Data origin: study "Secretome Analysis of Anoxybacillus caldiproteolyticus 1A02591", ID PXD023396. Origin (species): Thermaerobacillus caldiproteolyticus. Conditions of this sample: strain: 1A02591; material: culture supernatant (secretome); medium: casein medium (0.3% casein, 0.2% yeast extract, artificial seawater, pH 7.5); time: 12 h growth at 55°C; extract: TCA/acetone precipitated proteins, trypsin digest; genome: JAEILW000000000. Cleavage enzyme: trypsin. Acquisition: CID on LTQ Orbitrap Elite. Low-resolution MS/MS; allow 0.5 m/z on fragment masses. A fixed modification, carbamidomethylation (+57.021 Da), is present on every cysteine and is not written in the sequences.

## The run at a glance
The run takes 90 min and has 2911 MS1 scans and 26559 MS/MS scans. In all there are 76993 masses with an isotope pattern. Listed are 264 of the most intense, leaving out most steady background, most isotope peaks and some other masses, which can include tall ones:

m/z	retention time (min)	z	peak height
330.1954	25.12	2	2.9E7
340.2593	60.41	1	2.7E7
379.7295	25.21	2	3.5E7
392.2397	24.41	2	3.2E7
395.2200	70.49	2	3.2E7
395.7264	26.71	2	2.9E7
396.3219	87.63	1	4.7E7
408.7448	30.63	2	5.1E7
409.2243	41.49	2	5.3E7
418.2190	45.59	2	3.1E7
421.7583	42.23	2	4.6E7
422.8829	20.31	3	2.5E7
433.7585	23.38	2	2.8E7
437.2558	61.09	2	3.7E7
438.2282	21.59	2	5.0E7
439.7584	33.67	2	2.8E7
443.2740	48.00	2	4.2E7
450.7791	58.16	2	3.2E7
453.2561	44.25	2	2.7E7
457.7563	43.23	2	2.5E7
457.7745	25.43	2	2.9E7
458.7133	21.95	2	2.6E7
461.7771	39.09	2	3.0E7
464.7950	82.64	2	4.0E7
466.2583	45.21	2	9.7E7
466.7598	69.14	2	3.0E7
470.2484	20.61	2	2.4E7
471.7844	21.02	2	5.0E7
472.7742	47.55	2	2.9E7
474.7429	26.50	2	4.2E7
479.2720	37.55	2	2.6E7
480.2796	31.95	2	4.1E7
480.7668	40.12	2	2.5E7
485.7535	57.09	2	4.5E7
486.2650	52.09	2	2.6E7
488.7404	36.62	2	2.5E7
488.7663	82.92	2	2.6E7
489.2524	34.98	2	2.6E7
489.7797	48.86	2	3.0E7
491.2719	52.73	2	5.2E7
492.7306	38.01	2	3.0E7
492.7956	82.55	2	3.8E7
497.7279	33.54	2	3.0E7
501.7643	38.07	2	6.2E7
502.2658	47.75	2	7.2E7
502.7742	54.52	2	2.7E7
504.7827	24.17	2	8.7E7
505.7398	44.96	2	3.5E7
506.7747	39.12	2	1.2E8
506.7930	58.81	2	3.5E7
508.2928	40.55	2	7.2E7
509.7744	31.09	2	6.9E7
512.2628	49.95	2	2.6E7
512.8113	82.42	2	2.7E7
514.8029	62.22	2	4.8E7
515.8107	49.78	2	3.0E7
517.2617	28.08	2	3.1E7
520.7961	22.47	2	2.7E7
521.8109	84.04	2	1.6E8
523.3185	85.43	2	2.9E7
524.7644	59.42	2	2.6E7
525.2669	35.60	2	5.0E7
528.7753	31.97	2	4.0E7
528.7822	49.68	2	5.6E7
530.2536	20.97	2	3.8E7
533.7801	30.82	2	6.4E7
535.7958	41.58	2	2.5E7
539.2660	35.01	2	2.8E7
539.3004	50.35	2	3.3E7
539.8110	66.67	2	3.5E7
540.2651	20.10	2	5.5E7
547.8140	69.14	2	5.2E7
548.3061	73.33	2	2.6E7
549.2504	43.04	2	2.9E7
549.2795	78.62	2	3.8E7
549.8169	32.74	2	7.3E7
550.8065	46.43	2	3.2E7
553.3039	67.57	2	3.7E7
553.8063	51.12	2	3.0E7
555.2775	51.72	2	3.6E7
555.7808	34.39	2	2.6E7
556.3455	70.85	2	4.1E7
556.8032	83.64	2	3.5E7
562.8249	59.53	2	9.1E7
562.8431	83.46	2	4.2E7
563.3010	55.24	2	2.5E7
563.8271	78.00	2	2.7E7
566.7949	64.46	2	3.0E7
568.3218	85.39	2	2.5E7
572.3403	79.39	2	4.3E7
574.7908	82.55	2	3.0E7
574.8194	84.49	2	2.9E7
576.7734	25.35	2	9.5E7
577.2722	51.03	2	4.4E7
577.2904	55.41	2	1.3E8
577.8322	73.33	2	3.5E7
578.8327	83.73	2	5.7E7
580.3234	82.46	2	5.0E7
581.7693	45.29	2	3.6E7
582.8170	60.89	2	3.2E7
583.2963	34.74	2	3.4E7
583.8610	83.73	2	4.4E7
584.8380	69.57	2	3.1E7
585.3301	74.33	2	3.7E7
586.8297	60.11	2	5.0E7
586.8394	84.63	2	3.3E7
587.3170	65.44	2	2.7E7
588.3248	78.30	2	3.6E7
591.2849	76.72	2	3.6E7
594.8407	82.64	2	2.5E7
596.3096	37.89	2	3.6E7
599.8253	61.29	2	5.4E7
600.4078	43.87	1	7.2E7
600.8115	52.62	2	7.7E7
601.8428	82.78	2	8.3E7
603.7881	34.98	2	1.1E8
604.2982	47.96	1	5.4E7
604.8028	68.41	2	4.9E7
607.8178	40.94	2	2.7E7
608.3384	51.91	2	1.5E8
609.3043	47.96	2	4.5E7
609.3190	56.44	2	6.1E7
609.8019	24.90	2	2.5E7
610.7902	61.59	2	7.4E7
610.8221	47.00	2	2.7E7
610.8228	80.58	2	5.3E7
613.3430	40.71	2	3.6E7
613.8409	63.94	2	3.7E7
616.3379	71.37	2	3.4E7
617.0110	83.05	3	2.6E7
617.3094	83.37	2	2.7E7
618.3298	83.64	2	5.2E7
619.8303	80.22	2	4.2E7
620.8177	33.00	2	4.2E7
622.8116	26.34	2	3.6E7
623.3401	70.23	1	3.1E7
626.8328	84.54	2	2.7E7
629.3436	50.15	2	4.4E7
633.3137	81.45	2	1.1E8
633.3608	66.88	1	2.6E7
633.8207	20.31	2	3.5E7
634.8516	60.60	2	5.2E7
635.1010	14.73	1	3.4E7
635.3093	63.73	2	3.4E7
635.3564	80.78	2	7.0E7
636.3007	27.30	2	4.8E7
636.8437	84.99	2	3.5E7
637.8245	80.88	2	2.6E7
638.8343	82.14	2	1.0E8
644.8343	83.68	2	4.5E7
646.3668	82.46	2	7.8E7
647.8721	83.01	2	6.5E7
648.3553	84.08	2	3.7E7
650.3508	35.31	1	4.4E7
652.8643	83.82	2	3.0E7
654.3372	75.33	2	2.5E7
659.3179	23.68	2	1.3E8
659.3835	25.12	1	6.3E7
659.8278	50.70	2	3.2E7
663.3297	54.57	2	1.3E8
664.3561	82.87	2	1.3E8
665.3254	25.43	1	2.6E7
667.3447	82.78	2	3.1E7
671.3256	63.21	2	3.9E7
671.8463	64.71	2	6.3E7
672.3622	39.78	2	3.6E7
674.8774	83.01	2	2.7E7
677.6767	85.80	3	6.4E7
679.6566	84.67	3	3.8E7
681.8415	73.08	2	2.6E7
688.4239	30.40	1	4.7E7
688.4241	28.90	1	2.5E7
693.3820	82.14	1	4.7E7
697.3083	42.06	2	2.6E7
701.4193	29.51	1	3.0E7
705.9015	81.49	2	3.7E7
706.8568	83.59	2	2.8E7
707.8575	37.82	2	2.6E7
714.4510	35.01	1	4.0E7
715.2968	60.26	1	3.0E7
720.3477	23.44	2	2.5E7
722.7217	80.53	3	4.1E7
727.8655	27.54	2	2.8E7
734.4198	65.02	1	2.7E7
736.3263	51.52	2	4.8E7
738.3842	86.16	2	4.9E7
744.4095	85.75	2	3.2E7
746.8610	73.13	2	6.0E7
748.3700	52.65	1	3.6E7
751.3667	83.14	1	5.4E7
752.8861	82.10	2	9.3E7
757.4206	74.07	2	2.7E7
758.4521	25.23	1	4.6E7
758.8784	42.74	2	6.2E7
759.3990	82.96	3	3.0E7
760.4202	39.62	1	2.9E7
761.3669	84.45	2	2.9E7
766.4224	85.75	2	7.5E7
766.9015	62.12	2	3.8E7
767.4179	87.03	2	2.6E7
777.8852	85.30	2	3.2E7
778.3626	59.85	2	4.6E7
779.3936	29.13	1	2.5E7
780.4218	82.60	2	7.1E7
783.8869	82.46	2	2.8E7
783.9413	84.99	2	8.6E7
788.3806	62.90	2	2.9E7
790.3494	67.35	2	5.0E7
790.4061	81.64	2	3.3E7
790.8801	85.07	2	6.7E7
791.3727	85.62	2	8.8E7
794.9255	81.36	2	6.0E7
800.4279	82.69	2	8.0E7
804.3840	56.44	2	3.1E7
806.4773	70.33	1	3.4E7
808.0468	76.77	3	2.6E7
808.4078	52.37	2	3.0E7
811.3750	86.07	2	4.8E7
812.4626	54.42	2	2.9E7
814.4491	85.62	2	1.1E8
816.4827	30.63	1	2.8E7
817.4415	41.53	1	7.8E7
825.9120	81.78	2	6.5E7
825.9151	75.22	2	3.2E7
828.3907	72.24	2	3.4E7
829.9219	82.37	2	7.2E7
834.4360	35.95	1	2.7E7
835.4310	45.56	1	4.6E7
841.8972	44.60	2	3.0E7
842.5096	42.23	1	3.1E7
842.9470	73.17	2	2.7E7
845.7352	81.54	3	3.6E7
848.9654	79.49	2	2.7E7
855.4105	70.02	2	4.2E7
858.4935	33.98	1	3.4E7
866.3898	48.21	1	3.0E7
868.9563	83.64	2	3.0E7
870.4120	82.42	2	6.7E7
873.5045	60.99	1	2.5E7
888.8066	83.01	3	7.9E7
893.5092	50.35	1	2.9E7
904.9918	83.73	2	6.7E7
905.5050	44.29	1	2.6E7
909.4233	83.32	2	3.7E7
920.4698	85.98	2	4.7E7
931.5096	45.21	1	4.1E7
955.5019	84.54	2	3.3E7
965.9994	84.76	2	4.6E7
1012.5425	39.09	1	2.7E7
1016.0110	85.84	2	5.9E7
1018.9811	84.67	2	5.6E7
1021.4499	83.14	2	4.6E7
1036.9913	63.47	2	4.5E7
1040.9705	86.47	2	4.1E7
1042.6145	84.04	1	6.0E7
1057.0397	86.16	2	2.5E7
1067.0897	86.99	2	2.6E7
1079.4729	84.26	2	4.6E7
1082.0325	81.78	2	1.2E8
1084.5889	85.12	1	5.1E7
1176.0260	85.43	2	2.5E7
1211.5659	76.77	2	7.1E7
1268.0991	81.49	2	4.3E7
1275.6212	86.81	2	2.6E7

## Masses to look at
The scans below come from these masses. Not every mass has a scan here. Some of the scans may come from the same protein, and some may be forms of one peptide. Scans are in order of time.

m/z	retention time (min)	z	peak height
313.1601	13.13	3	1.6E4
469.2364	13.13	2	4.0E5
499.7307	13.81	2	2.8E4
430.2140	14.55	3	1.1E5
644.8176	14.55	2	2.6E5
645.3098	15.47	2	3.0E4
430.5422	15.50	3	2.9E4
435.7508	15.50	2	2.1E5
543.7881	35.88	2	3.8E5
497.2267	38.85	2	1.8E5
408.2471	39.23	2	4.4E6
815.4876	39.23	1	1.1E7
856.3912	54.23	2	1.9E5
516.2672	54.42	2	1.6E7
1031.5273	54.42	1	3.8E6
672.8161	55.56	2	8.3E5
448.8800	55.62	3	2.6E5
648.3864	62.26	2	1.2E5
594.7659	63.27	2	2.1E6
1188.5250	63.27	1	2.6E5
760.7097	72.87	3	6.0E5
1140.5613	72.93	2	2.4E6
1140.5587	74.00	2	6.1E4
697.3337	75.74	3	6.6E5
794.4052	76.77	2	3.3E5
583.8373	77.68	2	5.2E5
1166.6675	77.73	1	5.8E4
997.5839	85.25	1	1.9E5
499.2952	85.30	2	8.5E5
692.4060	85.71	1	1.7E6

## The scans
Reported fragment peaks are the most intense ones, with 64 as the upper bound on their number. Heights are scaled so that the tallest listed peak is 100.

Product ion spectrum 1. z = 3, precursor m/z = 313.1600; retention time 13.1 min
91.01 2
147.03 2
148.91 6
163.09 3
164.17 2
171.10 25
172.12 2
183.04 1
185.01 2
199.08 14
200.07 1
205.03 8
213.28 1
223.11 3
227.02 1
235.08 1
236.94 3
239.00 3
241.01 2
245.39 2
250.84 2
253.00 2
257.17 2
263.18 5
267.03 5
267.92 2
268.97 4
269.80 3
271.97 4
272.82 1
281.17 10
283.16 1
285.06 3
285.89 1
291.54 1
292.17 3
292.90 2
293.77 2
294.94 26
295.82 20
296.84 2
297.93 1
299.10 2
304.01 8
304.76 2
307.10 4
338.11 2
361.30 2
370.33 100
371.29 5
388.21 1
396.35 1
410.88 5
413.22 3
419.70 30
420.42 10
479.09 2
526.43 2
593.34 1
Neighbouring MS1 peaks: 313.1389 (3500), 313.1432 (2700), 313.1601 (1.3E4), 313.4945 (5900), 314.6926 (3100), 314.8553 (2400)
Candidate: VVSDKM[Oxidation]DK [98%]
Fragment ions:
147.03 → y(1)
171.10 → a(2)
199.08 → b(2)
205.03 → y(3)^2
370.33 → y(6)^2
419.70 → y(7)^2

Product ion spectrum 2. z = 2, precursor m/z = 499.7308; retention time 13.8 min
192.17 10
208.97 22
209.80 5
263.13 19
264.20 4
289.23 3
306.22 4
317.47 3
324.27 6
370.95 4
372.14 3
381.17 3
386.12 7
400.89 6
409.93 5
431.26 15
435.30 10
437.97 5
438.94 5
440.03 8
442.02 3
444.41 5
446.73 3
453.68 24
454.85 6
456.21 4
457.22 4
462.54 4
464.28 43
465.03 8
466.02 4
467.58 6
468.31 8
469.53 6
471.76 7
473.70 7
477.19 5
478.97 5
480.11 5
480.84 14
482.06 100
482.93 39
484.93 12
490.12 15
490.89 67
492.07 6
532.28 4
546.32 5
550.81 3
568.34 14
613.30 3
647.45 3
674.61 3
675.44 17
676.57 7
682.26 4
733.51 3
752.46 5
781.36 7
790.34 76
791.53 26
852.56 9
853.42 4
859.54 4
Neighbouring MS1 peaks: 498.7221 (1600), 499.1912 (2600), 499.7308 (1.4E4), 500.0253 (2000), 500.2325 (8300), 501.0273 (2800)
Candidate: AHDEN[Deamidated]NVAK [98%]
Fragment ions:
192.17 → b(2)-NH3
208.97 → b(2)
306.22 → b(3)-H2O
324.27 → b(3)
431.26 → y(4)
435.30 → b(4)-H2O
464.28 → y(8)^2
490.89 → precursor-H2O^2
546.32 → y(5)
568.34 → b(5)
675.44 → y(6)
676.57 → y(6) M+1
682.26 → b(6)
781.36 → b(7)
790.34 → y(7)
791.53 → y(7) M+1
852.56 → b(8)
853.42 → b(8) M+1

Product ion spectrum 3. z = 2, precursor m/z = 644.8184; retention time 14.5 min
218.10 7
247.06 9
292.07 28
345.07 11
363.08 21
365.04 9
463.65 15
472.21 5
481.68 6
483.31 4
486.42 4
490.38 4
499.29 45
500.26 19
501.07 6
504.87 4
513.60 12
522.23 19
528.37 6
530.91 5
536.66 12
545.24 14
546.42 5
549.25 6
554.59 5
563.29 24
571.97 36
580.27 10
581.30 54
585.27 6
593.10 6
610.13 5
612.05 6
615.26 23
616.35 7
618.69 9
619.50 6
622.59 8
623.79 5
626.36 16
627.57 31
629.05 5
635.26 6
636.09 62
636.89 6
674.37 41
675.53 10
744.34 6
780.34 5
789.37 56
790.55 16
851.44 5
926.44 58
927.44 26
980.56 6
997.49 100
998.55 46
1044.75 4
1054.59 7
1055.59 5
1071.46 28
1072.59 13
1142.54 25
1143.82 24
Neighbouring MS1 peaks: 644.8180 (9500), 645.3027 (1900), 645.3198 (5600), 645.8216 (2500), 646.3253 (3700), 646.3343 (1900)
Candidate: YKAHDENNVAK [99%]
Fragment ions:
218.10 → y(2)
292.07 → b(2)
345.07 → b(3)-H2O
363.08 → b(3)
463.65 → y(8)^2
472.21 → a(4)
483.31 → b(4)-NH3
499.29 → y(9)^2
500.26 → b(4)
501.07 → b(4) M+1
528.37 → y(5)-NH3
545.24 → y(5)
546.42 → y(5) M+1
571.97 → b(10)^2
615.26 → b(5)
616.35 → b(5) M+1
636.09 → precursor-H2O^2
674.37 → y(6)
675.53 → y(6) M+1
744.34 → b(6)
789.37 → y(7)
790.55 → y(7) M+1
926.44 → y(8)
927.44 → y(8) M+1
997.49 → y(9)
998.55 → y(9) M+1
1054.59 → b(9)-NH3
1055.59 → b(9)-NH3 M+1
1071.46 → b(9)
1072.59 → b(9) M+1
1142.54 → b(10)

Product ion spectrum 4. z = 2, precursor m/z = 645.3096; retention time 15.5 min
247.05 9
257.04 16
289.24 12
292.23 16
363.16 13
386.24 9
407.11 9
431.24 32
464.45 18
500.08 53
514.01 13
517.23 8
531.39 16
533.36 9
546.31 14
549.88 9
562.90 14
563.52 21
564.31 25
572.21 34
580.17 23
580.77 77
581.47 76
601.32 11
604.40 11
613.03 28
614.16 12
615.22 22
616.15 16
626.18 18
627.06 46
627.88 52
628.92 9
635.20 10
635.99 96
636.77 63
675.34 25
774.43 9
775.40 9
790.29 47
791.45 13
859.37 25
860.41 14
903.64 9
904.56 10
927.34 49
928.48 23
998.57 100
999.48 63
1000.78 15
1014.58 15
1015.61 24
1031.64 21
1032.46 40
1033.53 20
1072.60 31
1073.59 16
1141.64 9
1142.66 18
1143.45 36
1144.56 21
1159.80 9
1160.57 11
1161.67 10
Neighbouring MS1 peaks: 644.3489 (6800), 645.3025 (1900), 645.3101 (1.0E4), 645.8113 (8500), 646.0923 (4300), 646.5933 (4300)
Relative to scan 3, the neutral mass is about 0.98 Da heavier. The peaks in common include that scan's b(2), b(3), b(5) and b(10)^2.
Candidate: YKAHDEN[Deamidated]NVAK [98%]
Fragment ions:
292.23 → b(2)
363.16 → b(3)
431.24 → y(4)
464.45 → y(8)^2
500.08 → b(4) or y(9)^2
546.31 → y(5)
572.21 → b(10)^2
615.22 → b(5)
635.99 → precursor-H2O^2
675.34 → y(6)
790.29 → y(7)
791.45 → y(7) M+1
859.37 → b(7)
860.41 → b(7) M+1
927.34 → y(8)
928.48 → y(8) M+1
998.57 → y(9)
999.48 → y(9) M+1
1143.45 → b(10)
1144.56 → b(10) M+1

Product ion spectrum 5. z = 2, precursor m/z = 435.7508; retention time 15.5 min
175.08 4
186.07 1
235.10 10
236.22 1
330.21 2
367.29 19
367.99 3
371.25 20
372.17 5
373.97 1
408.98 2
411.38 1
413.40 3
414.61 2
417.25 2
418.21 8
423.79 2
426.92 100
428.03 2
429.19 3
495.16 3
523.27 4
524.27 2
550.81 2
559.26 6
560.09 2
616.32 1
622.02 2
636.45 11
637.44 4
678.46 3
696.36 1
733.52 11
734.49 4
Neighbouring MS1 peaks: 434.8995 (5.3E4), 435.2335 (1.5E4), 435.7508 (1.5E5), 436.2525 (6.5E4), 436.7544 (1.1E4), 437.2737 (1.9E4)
Candidate: HPLYGKR [70%]
Fragment ions:
175.08 → y(1)
235.10 → b(2)
330.21 → b(3)-H2O
367.29 → y(6)^2
426.92 → precursor-H2O^2
523.27 → y(4)
524.27 → y(4) M+1
636.45 → y(5)
637.44 → y(5) M+1
678.46 → b(6)-H2O
696.36 → b(6)
733.52 → y(6)
734.49 → y(6) M+1

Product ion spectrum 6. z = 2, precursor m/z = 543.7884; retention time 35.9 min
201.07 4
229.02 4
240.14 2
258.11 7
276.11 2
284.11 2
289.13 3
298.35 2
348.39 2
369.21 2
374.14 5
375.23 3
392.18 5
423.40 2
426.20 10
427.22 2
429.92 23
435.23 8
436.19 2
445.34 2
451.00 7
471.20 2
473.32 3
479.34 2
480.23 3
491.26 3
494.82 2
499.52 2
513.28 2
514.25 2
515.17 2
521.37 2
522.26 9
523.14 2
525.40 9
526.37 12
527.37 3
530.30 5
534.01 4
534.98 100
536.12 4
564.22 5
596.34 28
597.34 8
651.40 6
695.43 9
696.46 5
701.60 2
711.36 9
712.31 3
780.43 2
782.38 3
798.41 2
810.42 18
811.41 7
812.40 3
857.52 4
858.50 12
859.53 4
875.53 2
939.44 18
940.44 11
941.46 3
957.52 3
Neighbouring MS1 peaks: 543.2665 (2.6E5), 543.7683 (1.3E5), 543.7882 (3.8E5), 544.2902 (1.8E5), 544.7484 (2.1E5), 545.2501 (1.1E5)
Candidate: EVYVGLHNR [99%]
Fragment ions:
201.07 → a(2)
289.13 → y(2)
374.14 → b(3)-H2O
392.18 → b(3)
426.20 → y(3)
427.22 → y(3) M+1
429.92 → y(7)^2
473.32 → b(4)-H2O
479.34 → y(8)^2
491.26 → b(4)
522.26 → y(4)-NH3
523.14 → y(4)-NH3 M+1
530.30 → b(5)-H2O
534.98 → precursor-H2O^2
596.34 → y(5)
597.34 → y(5) M+1
695.43 → y(6)
696.46 → y(6) M+1
780.43 → b(7)-H2O
798.41 → b(7)
858.50 → y(7)
859.53 → y(7) M+1
957.52 → y(8)

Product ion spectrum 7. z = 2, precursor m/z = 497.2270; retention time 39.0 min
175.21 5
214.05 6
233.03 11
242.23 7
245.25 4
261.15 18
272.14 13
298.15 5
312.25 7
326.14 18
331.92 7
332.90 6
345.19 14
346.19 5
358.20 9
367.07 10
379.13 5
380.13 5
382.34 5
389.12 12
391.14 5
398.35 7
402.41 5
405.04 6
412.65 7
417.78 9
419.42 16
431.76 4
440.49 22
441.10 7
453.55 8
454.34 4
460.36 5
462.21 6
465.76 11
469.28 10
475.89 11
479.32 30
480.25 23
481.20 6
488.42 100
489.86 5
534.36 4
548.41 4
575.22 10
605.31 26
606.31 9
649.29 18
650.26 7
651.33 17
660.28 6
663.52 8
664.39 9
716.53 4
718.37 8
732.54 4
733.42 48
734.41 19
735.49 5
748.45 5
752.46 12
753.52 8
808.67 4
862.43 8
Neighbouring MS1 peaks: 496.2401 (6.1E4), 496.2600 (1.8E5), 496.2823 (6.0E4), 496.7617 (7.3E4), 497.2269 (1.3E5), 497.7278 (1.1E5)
Candidate: MEQGEFPR [99%]
Fragment ions:
175.21 → y(1)
233.03 → a(2)
261.15 → b(2)
272.14 → y(2)
389.12 → b(3)
431.76 → y(7)^2
488.42 → precursor-H2O^2
548.41 → y(4)
575.22 → b(5)
605.31 → y(5)
606.31 → y(5) M+1
733.42 → y(6)
734.41 → y(6) M+1
862.43 → y(7)

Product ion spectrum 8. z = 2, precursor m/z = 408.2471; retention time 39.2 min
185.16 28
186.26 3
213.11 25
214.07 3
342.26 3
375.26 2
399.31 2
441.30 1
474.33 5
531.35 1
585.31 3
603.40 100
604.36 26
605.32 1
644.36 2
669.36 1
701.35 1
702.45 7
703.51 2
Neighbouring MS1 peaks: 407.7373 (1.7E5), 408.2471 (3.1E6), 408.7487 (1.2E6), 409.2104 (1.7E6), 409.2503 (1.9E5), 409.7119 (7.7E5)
Candidate: LVEVVEK [99%]
Fragment ions:
185.16 → a(2)
213.11 → b(2)
342.26 → b(3)
375.26 → y(3)
441.30 → b(4)
474.33 → y(4)
585.31 → y(5)-H2O
603.40 → y(5)
604.36 → y(5) M+1
702.45 → y(6)
703.51 → y(6) M+1

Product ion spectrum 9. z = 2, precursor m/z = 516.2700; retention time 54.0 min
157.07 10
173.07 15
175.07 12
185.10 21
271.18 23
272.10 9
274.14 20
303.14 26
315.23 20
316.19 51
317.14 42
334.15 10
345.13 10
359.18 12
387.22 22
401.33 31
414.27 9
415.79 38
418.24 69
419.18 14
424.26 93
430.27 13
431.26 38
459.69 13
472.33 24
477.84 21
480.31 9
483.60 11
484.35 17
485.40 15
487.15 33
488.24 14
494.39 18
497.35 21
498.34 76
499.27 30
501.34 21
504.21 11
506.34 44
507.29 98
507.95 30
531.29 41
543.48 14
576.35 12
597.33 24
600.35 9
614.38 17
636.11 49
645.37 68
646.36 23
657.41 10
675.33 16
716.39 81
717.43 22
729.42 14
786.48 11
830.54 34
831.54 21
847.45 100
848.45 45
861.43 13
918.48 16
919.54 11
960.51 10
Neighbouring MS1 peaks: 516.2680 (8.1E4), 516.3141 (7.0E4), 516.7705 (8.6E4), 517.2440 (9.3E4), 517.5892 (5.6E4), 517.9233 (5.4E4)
Candidate: IAMANLDAGR [99%]
Fragment ions:
157.07 → a(2) or y(1)-H2O
175.07 → y(1)
185.10 → b(2)
303.14 → y(3)
316.19 → b(3)
359.18 → a(4) or y(7)^2
387.22 → b(4)
418.24 → y(4)
419.18 → y(4) M+1
424.26 → y(8)^2
501.34 → b(5)
507.29 → precursor-H2O^2
531.29 → y(5)
597.33 → b(6)-NH3
614.38 → b(6)
645.37 → y(6)
646.36 → y(6) M+1
716.39 → y(7)
717.43 → y(7) M+1
729.42 → b(7)
847.45 → y(8)
848.45 → y(8) M+1
918.48 → y(9)
919.54 → y(9) M+1

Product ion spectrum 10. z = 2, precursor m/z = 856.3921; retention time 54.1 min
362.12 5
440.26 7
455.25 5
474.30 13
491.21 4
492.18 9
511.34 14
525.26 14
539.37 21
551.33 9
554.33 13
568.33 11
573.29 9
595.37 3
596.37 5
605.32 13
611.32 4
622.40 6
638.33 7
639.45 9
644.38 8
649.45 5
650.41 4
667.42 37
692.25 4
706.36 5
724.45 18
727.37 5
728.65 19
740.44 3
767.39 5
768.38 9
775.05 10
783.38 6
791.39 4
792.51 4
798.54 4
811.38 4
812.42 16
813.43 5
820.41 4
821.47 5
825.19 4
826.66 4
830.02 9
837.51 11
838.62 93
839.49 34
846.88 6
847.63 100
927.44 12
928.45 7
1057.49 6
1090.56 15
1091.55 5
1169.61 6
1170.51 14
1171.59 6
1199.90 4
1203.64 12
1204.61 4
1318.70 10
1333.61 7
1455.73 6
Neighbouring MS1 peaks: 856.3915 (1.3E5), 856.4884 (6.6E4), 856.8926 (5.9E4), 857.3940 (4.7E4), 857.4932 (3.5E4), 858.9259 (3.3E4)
Candidate: QQHDLYCEIYTNK [99%]
Fragment ions:
362.12 → y(3)
491.21 → b(4)-H2O
492.18 → b(4)-NH3
525.26 → y(4)
605.32 → b(5)-NH3
622.40 → b(5)
638.33 → y(5)
728.65 → y(11)^2
768.38 → b(6)-NH3
792.51 → y(12)^2
847.63 → precursor-H2O^2
927.44 → y(7)
1057.49 → b(8)-NH3
1090.56 → y(8)
1091.55 → y(8) M+1
1169.61 → b(9)-H2O
1170.51 → b(9)-NH3
1171.59 → b(9)-NH3 M+1
1203.64 → y(9)
1204.61 → y(9) M+1
1318.70 → y(10)
1333.61 → b(10)-NH3
1455.73 → y(11)

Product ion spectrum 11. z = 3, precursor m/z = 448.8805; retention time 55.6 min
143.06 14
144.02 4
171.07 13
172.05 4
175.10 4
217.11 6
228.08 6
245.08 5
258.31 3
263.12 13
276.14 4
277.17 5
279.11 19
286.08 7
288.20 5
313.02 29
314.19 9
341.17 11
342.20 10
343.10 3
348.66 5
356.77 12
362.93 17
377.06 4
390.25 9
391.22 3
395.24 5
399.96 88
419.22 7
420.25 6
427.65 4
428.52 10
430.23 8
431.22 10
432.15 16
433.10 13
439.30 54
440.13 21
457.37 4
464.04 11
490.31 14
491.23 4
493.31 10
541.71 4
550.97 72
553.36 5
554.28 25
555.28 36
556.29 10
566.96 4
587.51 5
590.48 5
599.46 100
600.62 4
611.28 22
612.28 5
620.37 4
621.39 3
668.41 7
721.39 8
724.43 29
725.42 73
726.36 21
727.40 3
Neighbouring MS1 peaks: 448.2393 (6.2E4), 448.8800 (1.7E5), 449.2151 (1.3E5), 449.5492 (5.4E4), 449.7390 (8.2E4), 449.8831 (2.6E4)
Candidate: FPDMTEAYSKR [99%]
Fragment ions:
175.10 → y(1)
217.11 → a(2)
245.08 → b(2)
313.02 → y(5)^2
390.25 → y(3)
399.96 → y(10)^3
493.31 → y(8)^2
550.97 → y(9)^2
553.36 → y(4)
599.46 → y(10)^2
721.39 → b(6)

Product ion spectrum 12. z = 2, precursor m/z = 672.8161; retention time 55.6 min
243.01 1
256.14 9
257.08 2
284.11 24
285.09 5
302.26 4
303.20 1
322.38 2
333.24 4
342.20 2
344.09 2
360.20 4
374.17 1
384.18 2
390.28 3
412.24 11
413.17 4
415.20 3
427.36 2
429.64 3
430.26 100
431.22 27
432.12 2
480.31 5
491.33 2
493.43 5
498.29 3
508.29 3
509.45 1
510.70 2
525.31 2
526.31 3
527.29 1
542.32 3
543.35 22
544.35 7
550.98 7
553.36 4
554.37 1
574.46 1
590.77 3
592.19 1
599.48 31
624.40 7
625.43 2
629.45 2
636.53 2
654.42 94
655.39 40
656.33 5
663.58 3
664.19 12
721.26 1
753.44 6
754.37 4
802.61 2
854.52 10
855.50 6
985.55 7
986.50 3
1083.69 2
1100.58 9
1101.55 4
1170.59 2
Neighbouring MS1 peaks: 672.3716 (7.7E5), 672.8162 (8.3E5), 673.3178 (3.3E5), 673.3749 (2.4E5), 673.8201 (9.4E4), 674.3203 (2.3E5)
Same neutral mass as scan 11, at another charge and at about the same time. Shared peaks include scan 11's y(3), y(4), y(8)^2, y(9)^2 and y(10)^2.
Candidate: FPDMTEAYSKR [99%]
Fragment ions:
360.20 → b(3)
390.28 → y(3)
491.33 → b(4)
493.43 → y(8)^2
550.98 → y(9)^2
553.36 → y(4)
554.37 → y(4) M+1
599.48 → y(10)^2
624.40 → y(5)
625.43 → y(5) M+1
664.19 → precursor-H2O^2
753.44 → y(6)
754.37 → y(6) M+1
854.52 → y(7)
855.50 → y(7) M+1
985.55 → y(8)
986.50 → y(8) M+1
1100.58 → y(9)
1101.55 → y(9) M+1
1170.59 → b(10)

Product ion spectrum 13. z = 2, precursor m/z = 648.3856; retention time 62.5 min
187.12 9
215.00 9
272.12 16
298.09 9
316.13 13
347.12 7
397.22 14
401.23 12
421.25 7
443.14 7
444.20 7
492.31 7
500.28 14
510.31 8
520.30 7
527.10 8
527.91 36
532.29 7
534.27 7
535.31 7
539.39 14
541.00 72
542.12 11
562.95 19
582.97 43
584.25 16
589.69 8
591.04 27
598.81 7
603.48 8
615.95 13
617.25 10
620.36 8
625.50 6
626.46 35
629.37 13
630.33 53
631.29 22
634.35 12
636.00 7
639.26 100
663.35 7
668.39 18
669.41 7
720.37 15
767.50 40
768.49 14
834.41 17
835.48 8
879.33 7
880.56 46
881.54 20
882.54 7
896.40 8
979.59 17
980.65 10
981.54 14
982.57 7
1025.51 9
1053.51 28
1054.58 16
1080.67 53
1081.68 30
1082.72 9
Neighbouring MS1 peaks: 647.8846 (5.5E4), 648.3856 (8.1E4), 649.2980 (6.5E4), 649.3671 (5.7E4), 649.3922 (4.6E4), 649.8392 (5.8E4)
Candidate: TITVLVETYKK picked at isotope +1 [99%]
Fragment ions:
187.12 → a(2)
316.13 → b(3)
397.22 → b(4)-H2O
421.25 → y(3)-NH3
510.31 → b(5)-H2O
539.39 → y(4)
541.00 → y(9)^2
639.26 → precursor-H2O^2
668.39 → y(5)
669.41 → y(5) M+1
767.50 → y(6)
768.49 → y(6) M+1
880.56 → y(7)
881.54 → y(7) M+1
979.59 → y(8)
980.65 → y(8) M+1
1080.67 → y(9)
1081.68 → y(9) M+1

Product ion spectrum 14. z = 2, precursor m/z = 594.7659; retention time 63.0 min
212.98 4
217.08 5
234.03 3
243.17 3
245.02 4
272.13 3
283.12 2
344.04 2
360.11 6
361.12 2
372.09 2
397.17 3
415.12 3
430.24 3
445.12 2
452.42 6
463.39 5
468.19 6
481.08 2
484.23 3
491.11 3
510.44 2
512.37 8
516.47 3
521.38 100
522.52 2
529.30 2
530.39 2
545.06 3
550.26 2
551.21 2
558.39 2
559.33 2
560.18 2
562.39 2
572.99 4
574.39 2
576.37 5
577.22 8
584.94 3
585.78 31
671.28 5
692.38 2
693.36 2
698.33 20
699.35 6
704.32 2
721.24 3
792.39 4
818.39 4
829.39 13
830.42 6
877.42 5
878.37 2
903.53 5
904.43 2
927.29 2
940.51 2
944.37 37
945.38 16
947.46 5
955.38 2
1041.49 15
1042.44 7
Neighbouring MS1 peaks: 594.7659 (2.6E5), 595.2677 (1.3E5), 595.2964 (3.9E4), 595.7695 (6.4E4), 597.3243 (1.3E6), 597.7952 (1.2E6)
Compared with scan 12, this peptide measures about 156.10 Da lighter. Recurring here: that scan's b(3) and b(4). Moved by the same mass: scan 12's y(4) to 397.17 (y(3) here), y(5) to 468.19 (y(4) here), y(7) to 698.33 (y(6) here), y(8) to 829.39 (y(7) here), y(9) to 944.37 (y(8) here).
Candidate: FPDMTEAYSK [99%]
Fragment ions:
360.11 → b(3)
397.17 → y(3)
468.19 → y(4)
491.11 → b(4)
521.38 → y(9)^2
585.78 → precursor-H2O^2
698.33 → y(6)
699.35 → y(6) M+1
721.24 → b(6)
792.39 → b(7)
829.39 → y(7)
830.42 → y(7) M+1
944.37 → y(8)
945.38 → y(8) M+1
955.38 → b(8)
1041.49 → y(9)
1042.44 → b(9)

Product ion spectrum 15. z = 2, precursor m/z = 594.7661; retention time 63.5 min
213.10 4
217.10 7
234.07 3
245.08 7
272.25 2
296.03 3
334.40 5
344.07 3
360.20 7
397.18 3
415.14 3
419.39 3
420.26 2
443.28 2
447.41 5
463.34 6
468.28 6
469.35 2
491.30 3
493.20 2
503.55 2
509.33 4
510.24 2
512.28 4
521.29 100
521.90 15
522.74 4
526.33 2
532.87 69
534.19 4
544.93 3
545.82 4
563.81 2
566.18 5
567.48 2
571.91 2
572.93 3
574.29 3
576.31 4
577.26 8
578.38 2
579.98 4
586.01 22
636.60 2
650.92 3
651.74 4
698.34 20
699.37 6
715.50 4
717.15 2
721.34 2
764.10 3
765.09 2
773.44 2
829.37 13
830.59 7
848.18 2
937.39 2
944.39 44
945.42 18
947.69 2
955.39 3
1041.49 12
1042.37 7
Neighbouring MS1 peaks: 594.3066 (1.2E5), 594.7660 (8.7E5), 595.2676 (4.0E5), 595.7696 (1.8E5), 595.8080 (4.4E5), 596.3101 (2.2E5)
Same precursor as scan 14. Shared peaks include that scan's b(8), y(3), y(4), y(6), y(7), y(8), y(9) and y(9)^2.
Candidate: FPDMTEAYSK [99%]
Fragment ions:
234.07 → y(2)
245.08 → b(2)
360.20 → b(3)
397.18 → y(3)
468.28 → y(4)
469.35 → y(4) M+1
491.30 → b(4)
521.29 → y(9)^2
574.29 → b(5)-H2O
586.01 → precursor-H2O^2
698.34 → y(6)
699.37 → y(6) M+1
721.34 → b(6)
829.37 → y(7)
937.39 → b(8)-H2O
944.39 → y(8)
945.42 → y(8) M+1
955.39 → b(8)
1041.49 → y(9)

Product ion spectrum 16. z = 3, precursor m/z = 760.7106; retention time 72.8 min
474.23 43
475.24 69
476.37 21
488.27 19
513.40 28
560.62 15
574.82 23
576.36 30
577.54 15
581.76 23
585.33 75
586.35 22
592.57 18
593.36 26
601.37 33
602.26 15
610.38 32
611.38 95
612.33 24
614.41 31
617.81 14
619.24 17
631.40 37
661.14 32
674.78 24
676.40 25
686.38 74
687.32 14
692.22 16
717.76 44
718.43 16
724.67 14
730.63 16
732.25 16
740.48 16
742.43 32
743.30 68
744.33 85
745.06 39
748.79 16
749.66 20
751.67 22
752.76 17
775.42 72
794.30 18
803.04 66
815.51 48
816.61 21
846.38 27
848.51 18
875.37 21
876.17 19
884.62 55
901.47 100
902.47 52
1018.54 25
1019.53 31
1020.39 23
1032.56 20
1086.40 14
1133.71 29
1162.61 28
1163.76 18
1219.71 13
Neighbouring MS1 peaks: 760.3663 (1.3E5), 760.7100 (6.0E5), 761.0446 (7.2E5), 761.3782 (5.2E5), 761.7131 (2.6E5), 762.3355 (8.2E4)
Candidate: VQEGVYVANTGPSYETPAEIR [99%]
Fragment ions:
488.27 → y(4)
513.40 → b(5)
581.76 → y(10)^2
585.33 → y(5)
586.35 → y(5) M+1
610.38 → y(11)^2
661.14 → y(12)^2
676.40 → b(6)
686.38 → y(6)
687.32 → y(6) M+1
717.76 → y(13)^2
775.42 → b(7)
803.04 → y(15)^2
815.51 → y(7)
816.61 → y(7) M+1
846.38 → b(8)
848.51 → b(16)^2
884.62 → y(16)^2
1162.61 → y(10)
1163.76 → y(10) M+1
1219.71 → y(11)

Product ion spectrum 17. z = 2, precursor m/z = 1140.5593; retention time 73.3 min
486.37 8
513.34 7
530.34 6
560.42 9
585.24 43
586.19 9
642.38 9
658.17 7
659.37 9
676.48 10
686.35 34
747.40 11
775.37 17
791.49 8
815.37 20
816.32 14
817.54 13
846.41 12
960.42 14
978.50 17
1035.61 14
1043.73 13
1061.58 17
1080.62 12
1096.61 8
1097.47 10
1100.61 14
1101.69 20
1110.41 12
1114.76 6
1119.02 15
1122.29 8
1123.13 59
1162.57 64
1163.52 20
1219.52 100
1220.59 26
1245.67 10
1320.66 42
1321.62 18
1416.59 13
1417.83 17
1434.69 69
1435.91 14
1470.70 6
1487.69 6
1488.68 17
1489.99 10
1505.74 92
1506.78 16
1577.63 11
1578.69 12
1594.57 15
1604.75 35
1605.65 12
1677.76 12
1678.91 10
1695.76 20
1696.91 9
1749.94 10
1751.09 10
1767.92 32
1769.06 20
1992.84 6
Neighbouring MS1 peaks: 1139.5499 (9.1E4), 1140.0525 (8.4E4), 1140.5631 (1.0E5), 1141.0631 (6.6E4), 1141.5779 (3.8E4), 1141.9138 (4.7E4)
The same neutral mass as scan 16, at another charge and at about the same time. Shared peaks include that scan's b(6), b(7), b(8), y(5), y(6), y(7), y(10) and y(11).
Candidate: VQEGVYVANTGPSYETPAEIR [99%]
Fragment ions:
513.34 → b(5)
585.24 → y(5)
586.19 → y(5) M+1
658.17 → b(6)-H2O
659.37 → b(6)-NH3
676.48 → b(6)
686.35 → y(6)
747.40 → a(7)
775.37 → b(7)
815.37 → y(7)
846.41 → b(8)
960.42 → b(9)
978.50 → y(8)
1061.58 → b(10)
1100.61 → b(11)-H2O
1162.57 → y(10)
1163.52 → y(10) M+1
1219.52 → y(11)
1220.59 → y(11) M+1
1320.66 → y(12)
1321.62 → y(12) M+1
1416.59 → y(13)-H2O
1434.69 → y(13)
1487.69 → y(14)-H2O
1488.68 → y(14)-NH3
1505.74 → y(14)
1506.78 → y(14) M+1
1577.63 → b(15)-NH3
1578.69 → b(15)-NH3 M+1
1604.75 → y(15)
1605.65 → y(15) M+1
1677.76 → b(16)-H2O
1678.91 → b(16)-H2O M+1
1695.76 → b(16)
1696.91 → b(16) M+1
1767.92 → y(16)
1769.06 → y(16) M+1
1992.84 → b(19)

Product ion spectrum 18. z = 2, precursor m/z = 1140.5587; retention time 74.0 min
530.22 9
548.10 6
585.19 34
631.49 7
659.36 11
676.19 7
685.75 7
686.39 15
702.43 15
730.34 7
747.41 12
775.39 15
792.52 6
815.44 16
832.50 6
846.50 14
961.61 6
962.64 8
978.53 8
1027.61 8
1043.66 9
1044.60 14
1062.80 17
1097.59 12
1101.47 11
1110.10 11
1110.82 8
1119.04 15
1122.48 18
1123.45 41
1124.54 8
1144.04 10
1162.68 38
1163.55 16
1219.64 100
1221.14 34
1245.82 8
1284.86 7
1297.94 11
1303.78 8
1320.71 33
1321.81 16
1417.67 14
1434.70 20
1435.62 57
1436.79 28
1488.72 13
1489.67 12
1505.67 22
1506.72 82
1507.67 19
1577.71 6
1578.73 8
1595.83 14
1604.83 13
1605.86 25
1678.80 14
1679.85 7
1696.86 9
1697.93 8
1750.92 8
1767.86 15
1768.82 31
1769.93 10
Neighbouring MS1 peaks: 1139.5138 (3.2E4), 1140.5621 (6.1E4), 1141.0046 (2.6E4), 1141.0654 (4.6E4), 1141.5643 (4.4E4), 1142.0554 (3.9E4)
The same precursor as scan 17. The peaks in common include that scan's y(8), y(10), y(11), y(12), y(13), y(14), y(15) and y(16).
Candidate: VQEGVYVANTGPSYETPAEIR [99%]
Fragment ions:
585.19 → y(5)
659.36 → b(6)-NH3
676.19 → b(6)
686.39 → y(6)
747.41 → a(7)
775.39 → b(7)
815.44 → y(7)
846.50 → b(8)
961.61 → y(8)-NH3
962.64 → y(18)^2
978.53 → y(8)
1044.60 → b(10)-NH3
1101.47 → b(11)-NH3
1162.68 → y(10)
1163.55 → y(10) M+1
1219.64 → y(11)
1320.71 → y(12)
1321.81 → y(12) M+1
1417.67 → y(13)-NH3
1434.70 → y(13)
1488.72 → y(14)-NH3
1489.67 → y(14)-NH3 M+1
1505.67 → y(14)
1577.71 → b(15)-NH3
1604.83 → y(15)
1678.80 → b(16)-NH3
1679.85 → b(16)-NH3 M+1
1750.92 → y(16)-NH3
1767.86 → y(16)

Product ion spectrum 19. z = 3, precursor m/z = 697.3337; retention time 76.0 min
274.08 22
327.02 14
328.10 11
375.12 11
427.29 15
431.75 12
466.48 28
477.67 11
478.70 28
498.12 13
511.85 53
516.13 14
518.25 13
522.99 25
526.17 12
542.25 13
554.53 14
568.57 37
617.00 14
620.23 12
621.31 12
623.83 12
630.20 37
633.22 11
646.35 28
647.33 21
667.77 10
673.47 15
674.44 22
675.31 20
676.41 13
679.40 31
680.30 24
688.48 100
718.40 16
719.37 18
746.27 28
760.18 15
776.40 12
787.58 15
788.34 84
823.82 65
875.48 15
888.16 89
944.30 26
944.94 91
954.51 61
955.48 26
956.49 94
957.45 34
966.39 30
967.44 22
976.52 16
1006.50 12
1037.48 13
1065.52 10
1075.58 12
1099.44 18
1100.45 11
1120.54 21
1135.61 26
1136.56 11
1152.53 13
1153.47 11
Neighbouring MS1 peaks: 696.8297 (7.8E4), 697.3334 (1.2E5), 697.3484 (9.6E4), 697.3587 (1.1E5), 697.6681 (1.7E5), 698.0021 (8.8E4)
Candidate: not identified

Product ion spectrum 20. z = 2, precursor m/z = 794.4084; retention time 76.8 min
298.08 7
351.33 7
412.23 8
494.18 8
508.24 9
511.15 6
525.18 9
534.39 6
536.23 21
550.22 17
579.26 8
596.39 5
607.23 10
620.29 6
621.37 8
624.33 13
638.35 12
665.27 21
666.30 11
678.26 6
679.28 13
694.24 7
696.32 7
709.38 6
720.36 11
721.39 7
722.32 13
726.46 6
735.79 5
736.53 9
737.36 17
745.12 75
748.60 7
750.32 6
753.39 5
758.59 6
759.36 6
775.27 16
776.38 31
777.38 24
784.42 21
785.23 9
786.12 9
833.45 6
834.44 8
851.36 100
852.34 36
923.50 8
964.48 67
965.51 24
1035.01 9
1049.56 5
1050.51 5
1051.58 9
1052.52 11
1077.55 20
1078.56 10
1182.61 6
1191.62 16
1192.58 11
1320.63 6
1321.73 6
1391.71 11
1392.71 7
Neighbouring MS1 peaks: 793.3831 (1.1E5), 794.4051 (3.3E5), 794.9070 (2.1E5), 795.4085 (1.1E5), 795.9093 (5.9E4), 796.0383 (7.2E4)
Candidate: VPAENLLGEEGQGFK [99%]
Fragment ions:
351.33 → y(3)
494.18 → b(5)-NH3
511.15 → b(5)
536.23 → y(5)
607.23 → b(6)-NH3
624.33 → b(6)
665.27 → y(6)
666.30 → y(6) M+1
696.32 → y(13)^2
709.38 → a(7)
720.36 → b(7)-NH3
737.36 → b(7)
745.12 → y(14)^2
776.38 → b(8)-H2O
833.45 → y(8)-H2O
834.44 → y(8)-NH3
851.36 → y(8)
852.34 → y(8) M+1
923.50 → b(9)
964.48 → y(9)
965.51 → y(9) M+1
1052.52 → b(10)
1077.55 → y(10)
1078.56 → y(10) M+1
1191.62 → y(11)
1192.58 → y(11) M+1
1320.63 → y(12)
1321.73 → y(12) M+1
1391.71 → y(13)
1392.71 → y(13) M+1

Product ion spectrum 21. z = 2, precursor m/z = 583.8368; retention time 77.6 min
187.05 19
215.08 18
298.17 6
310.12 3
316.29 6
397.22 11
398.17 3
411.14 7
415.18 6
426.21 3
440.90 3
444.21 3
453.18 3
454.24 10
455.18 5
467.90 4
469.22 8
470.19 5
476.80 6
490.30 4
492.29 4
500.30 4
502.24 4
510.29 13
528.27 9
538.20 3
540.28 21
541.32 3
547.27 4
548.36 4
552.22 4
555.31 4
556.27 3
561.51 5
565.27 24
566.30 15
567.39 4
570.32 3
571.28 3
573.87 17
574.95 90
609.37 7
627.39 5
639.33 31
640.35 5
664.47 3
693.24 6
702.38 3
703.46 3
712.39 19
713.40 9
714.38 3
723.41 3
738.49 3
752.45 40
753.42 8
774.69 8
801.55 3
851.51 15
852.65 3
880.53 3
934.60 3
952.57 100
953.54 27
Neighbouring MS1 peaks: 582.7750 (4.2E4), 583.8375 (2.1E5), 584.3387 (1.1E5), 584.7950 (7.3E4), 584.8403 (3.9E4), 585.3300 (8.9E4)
Candidate: TITVLVETYK [99%]
Fragment ions:
187.05 → a(2)
215.08 → b(2)
298.17 → b(3)-H2O
310.12 → y(2)
316.29 → b(3)
397.22 → b(4)-H2O
398.17 → b(4)-H2O M+1
411.14 → y(3)
415.18 → b(4)
426.21 → y(7)^2
476.80 → y(8)^2
500.30 → a(5)
510.29 → b(5)-H2O
528.27 → b(5)
540.28 → y(4)
541.32 → y(4) M+1
574.95 → precursor-H2O^2
609.37 → b(6)-H2O
627.39 → b(6)
639.33 → y(5)
640.35 → y(5) M+1
738.49 → b(7)-H2O
752.45 → y(6)
753.42 → y(6) M+1
851.51 → y(7)
852.65 → y(7) M+1
934.60 → y(8)-H2O
952.57 → y(8)
953.54 → y(8) M+1

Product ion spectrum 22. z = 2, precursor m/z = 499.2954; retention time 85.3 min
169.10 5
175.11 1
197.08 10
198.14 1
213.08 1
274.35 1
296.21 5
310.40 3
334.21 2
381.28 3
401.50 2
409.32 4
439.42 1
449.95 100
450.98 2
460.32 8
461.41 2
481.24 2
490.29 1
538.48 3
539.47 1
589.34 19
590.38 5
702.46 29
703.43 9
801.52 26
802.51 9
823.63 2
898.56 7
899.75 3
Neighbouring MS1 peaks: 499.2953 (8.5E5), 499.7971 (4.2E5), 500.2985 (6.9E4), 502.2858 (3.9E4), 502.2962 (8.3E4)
Candidate: VPVLEWVR [99%]
Fragment ions:
169.10 → a(2)
197.08 → b(2)
296.21 → b(3)
381.28 → a(4)
409.32 → b(4)
449.95 → y(7)^2
460.32 → y(3)
461.41 → y(3) M+1
538.48 → b(5)
539.47 → b(5) M+1
589.34 → y(4)
590.38 → y(4) M+1
702.46 → y(5)
703.43 → y(5) M+1
801.52 → y(6)
802.51 → y(6) M+1
898.56 → y(7)
899.75 → y(7) M+1

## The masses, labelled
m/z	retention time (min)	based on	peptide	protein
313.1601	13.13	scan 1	VVSDKM[Oxidation]DK	rpsQ
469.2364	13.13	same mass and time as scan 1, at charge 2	VVSDKM[Oxidation]DK	rpsQ
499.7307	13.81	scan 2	AHDEN[Deamidated]NVAK	rpsQ
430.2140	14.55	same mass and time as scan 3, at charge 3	YKAHDENNVAK	rpsQ
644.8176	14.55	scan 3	YKAHDENNVAK	rpsQ
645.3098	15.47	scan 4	YKAHDEN[Deamidated]NVAK	rpsQ
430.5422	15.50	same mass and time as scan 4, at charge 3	YKAHDEN[Deamidated]NVAK	rpsQ
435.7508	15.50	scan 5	HPLYGKR (uncertain)	rpsQ, if the peptide is right
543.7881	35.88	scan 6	EVYVGLHNR	Hydrolase (A0A7V9Z6U1)
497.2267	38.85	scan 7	MEQGEFPR	Acyl-CoA dehydrogenase (A0A7V9Z5I2)
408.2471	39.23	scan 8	LVEVVEK	rpsQ
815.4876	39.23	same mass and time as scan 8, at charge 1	LVEVVEK	rpsQ
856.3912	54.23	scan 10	QQHDLYCEIYTNK	Hydrolase (A0A7V9Z6U1)
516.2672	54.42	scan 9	IAMANLDAGR	Acyl-CoA dehydrogenase (A0A7V9Z5I2)
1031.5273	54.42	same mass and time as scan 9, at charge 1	IAMANLDAGR	Acyl-CoA dehydrogenase (A0A7V9Z5I2)
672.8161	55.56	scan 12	FPDMTEAYSKR	Purine nucleoside phosphorylase (A0A7W0BX90)
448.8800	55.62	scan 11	FPDMTEAYSKR	Purine nucleoside phosphorylase (A0A7W0BX90)
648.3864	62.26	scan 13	TITVLVETYKK picked at isotope +1	rpsQ
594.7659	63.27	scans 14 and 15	FPDMTEAYSK	Purine nucleoside phosphorylase (A0A7W0BX90)
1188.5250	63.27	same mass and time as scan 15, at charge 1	FPDMTEAYSK	Purine nucleoside phosphorylase (A0A7W0BX90)
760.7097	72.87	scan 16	VQEGVYVANTGPSYETPAEIR	Purine nucleoside phosphorylase (A0A7W0BX90)
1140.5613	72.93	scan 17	VQEGVYVANTGPSYETPAEIR	Purine nucleoside phosphorylase (A0A7W0BX90)
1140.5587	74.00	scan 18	VQEGVYVANTGPSYETPAEIR	Purine nucleoside phosphorylase (A0A7W0BX90)
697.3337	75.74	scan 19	unassigned	-
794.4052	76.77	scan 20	VPAENLLGEEGQGFK	Acyl-CoA dehydrogenase (A0A7V9Z5I2)
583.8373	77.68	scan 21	TITVLVETYK	rpsQ
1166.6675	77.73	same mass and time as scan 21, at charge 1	TITVLVETYK	rpsQ
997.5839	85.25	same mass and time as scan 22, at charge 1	VPVLEWVR	Hydrolase (A0A7V9Z6U1)
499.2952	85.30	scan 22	VPVLEWVR	Hydrolase (A0A7V9Z6U1)
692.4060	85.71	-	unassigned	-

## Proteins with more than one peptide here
- Scans 1, 2, 3, 4, 8, 13 and 21: 6 peptides of Small ribosomal subunit protein uS17 (rpsQ, A0A7V9Z9Y0, Thermaerobacillus caldiproteolyticus). These scans cover residues 14-32, 46-56 and 77-83 of its 87 residues. Scan 5 may belong here too.
- Scans 6, 10 and 22: 3 peptides of Hydrolase (HNR31_001920, A0A7V9Z6U1, Thermaerobacillus caldiproteolyticus). These scans cover residues 87-116 of its 281 residues.
- Scans 7, 9 and 20: 3 peptides of Acyl-CoA dehydrogenase (HNR31_001212, A0A7V9Z5I2, Thermaerobacillus caldiproteolyticus). These scans cover residues 31-38 and 219-243 of its 377 residues.
- Scans 11, 12, 14, 15, 16, 17 and 18: 3 peptides of Purine nucleoside phosphorylase (HNR31_000077, A0A7W0BX90, Thermaerobacillus caldiproteolyticus). These scans cover residues 152-162 and 178-198 of its 274 residues.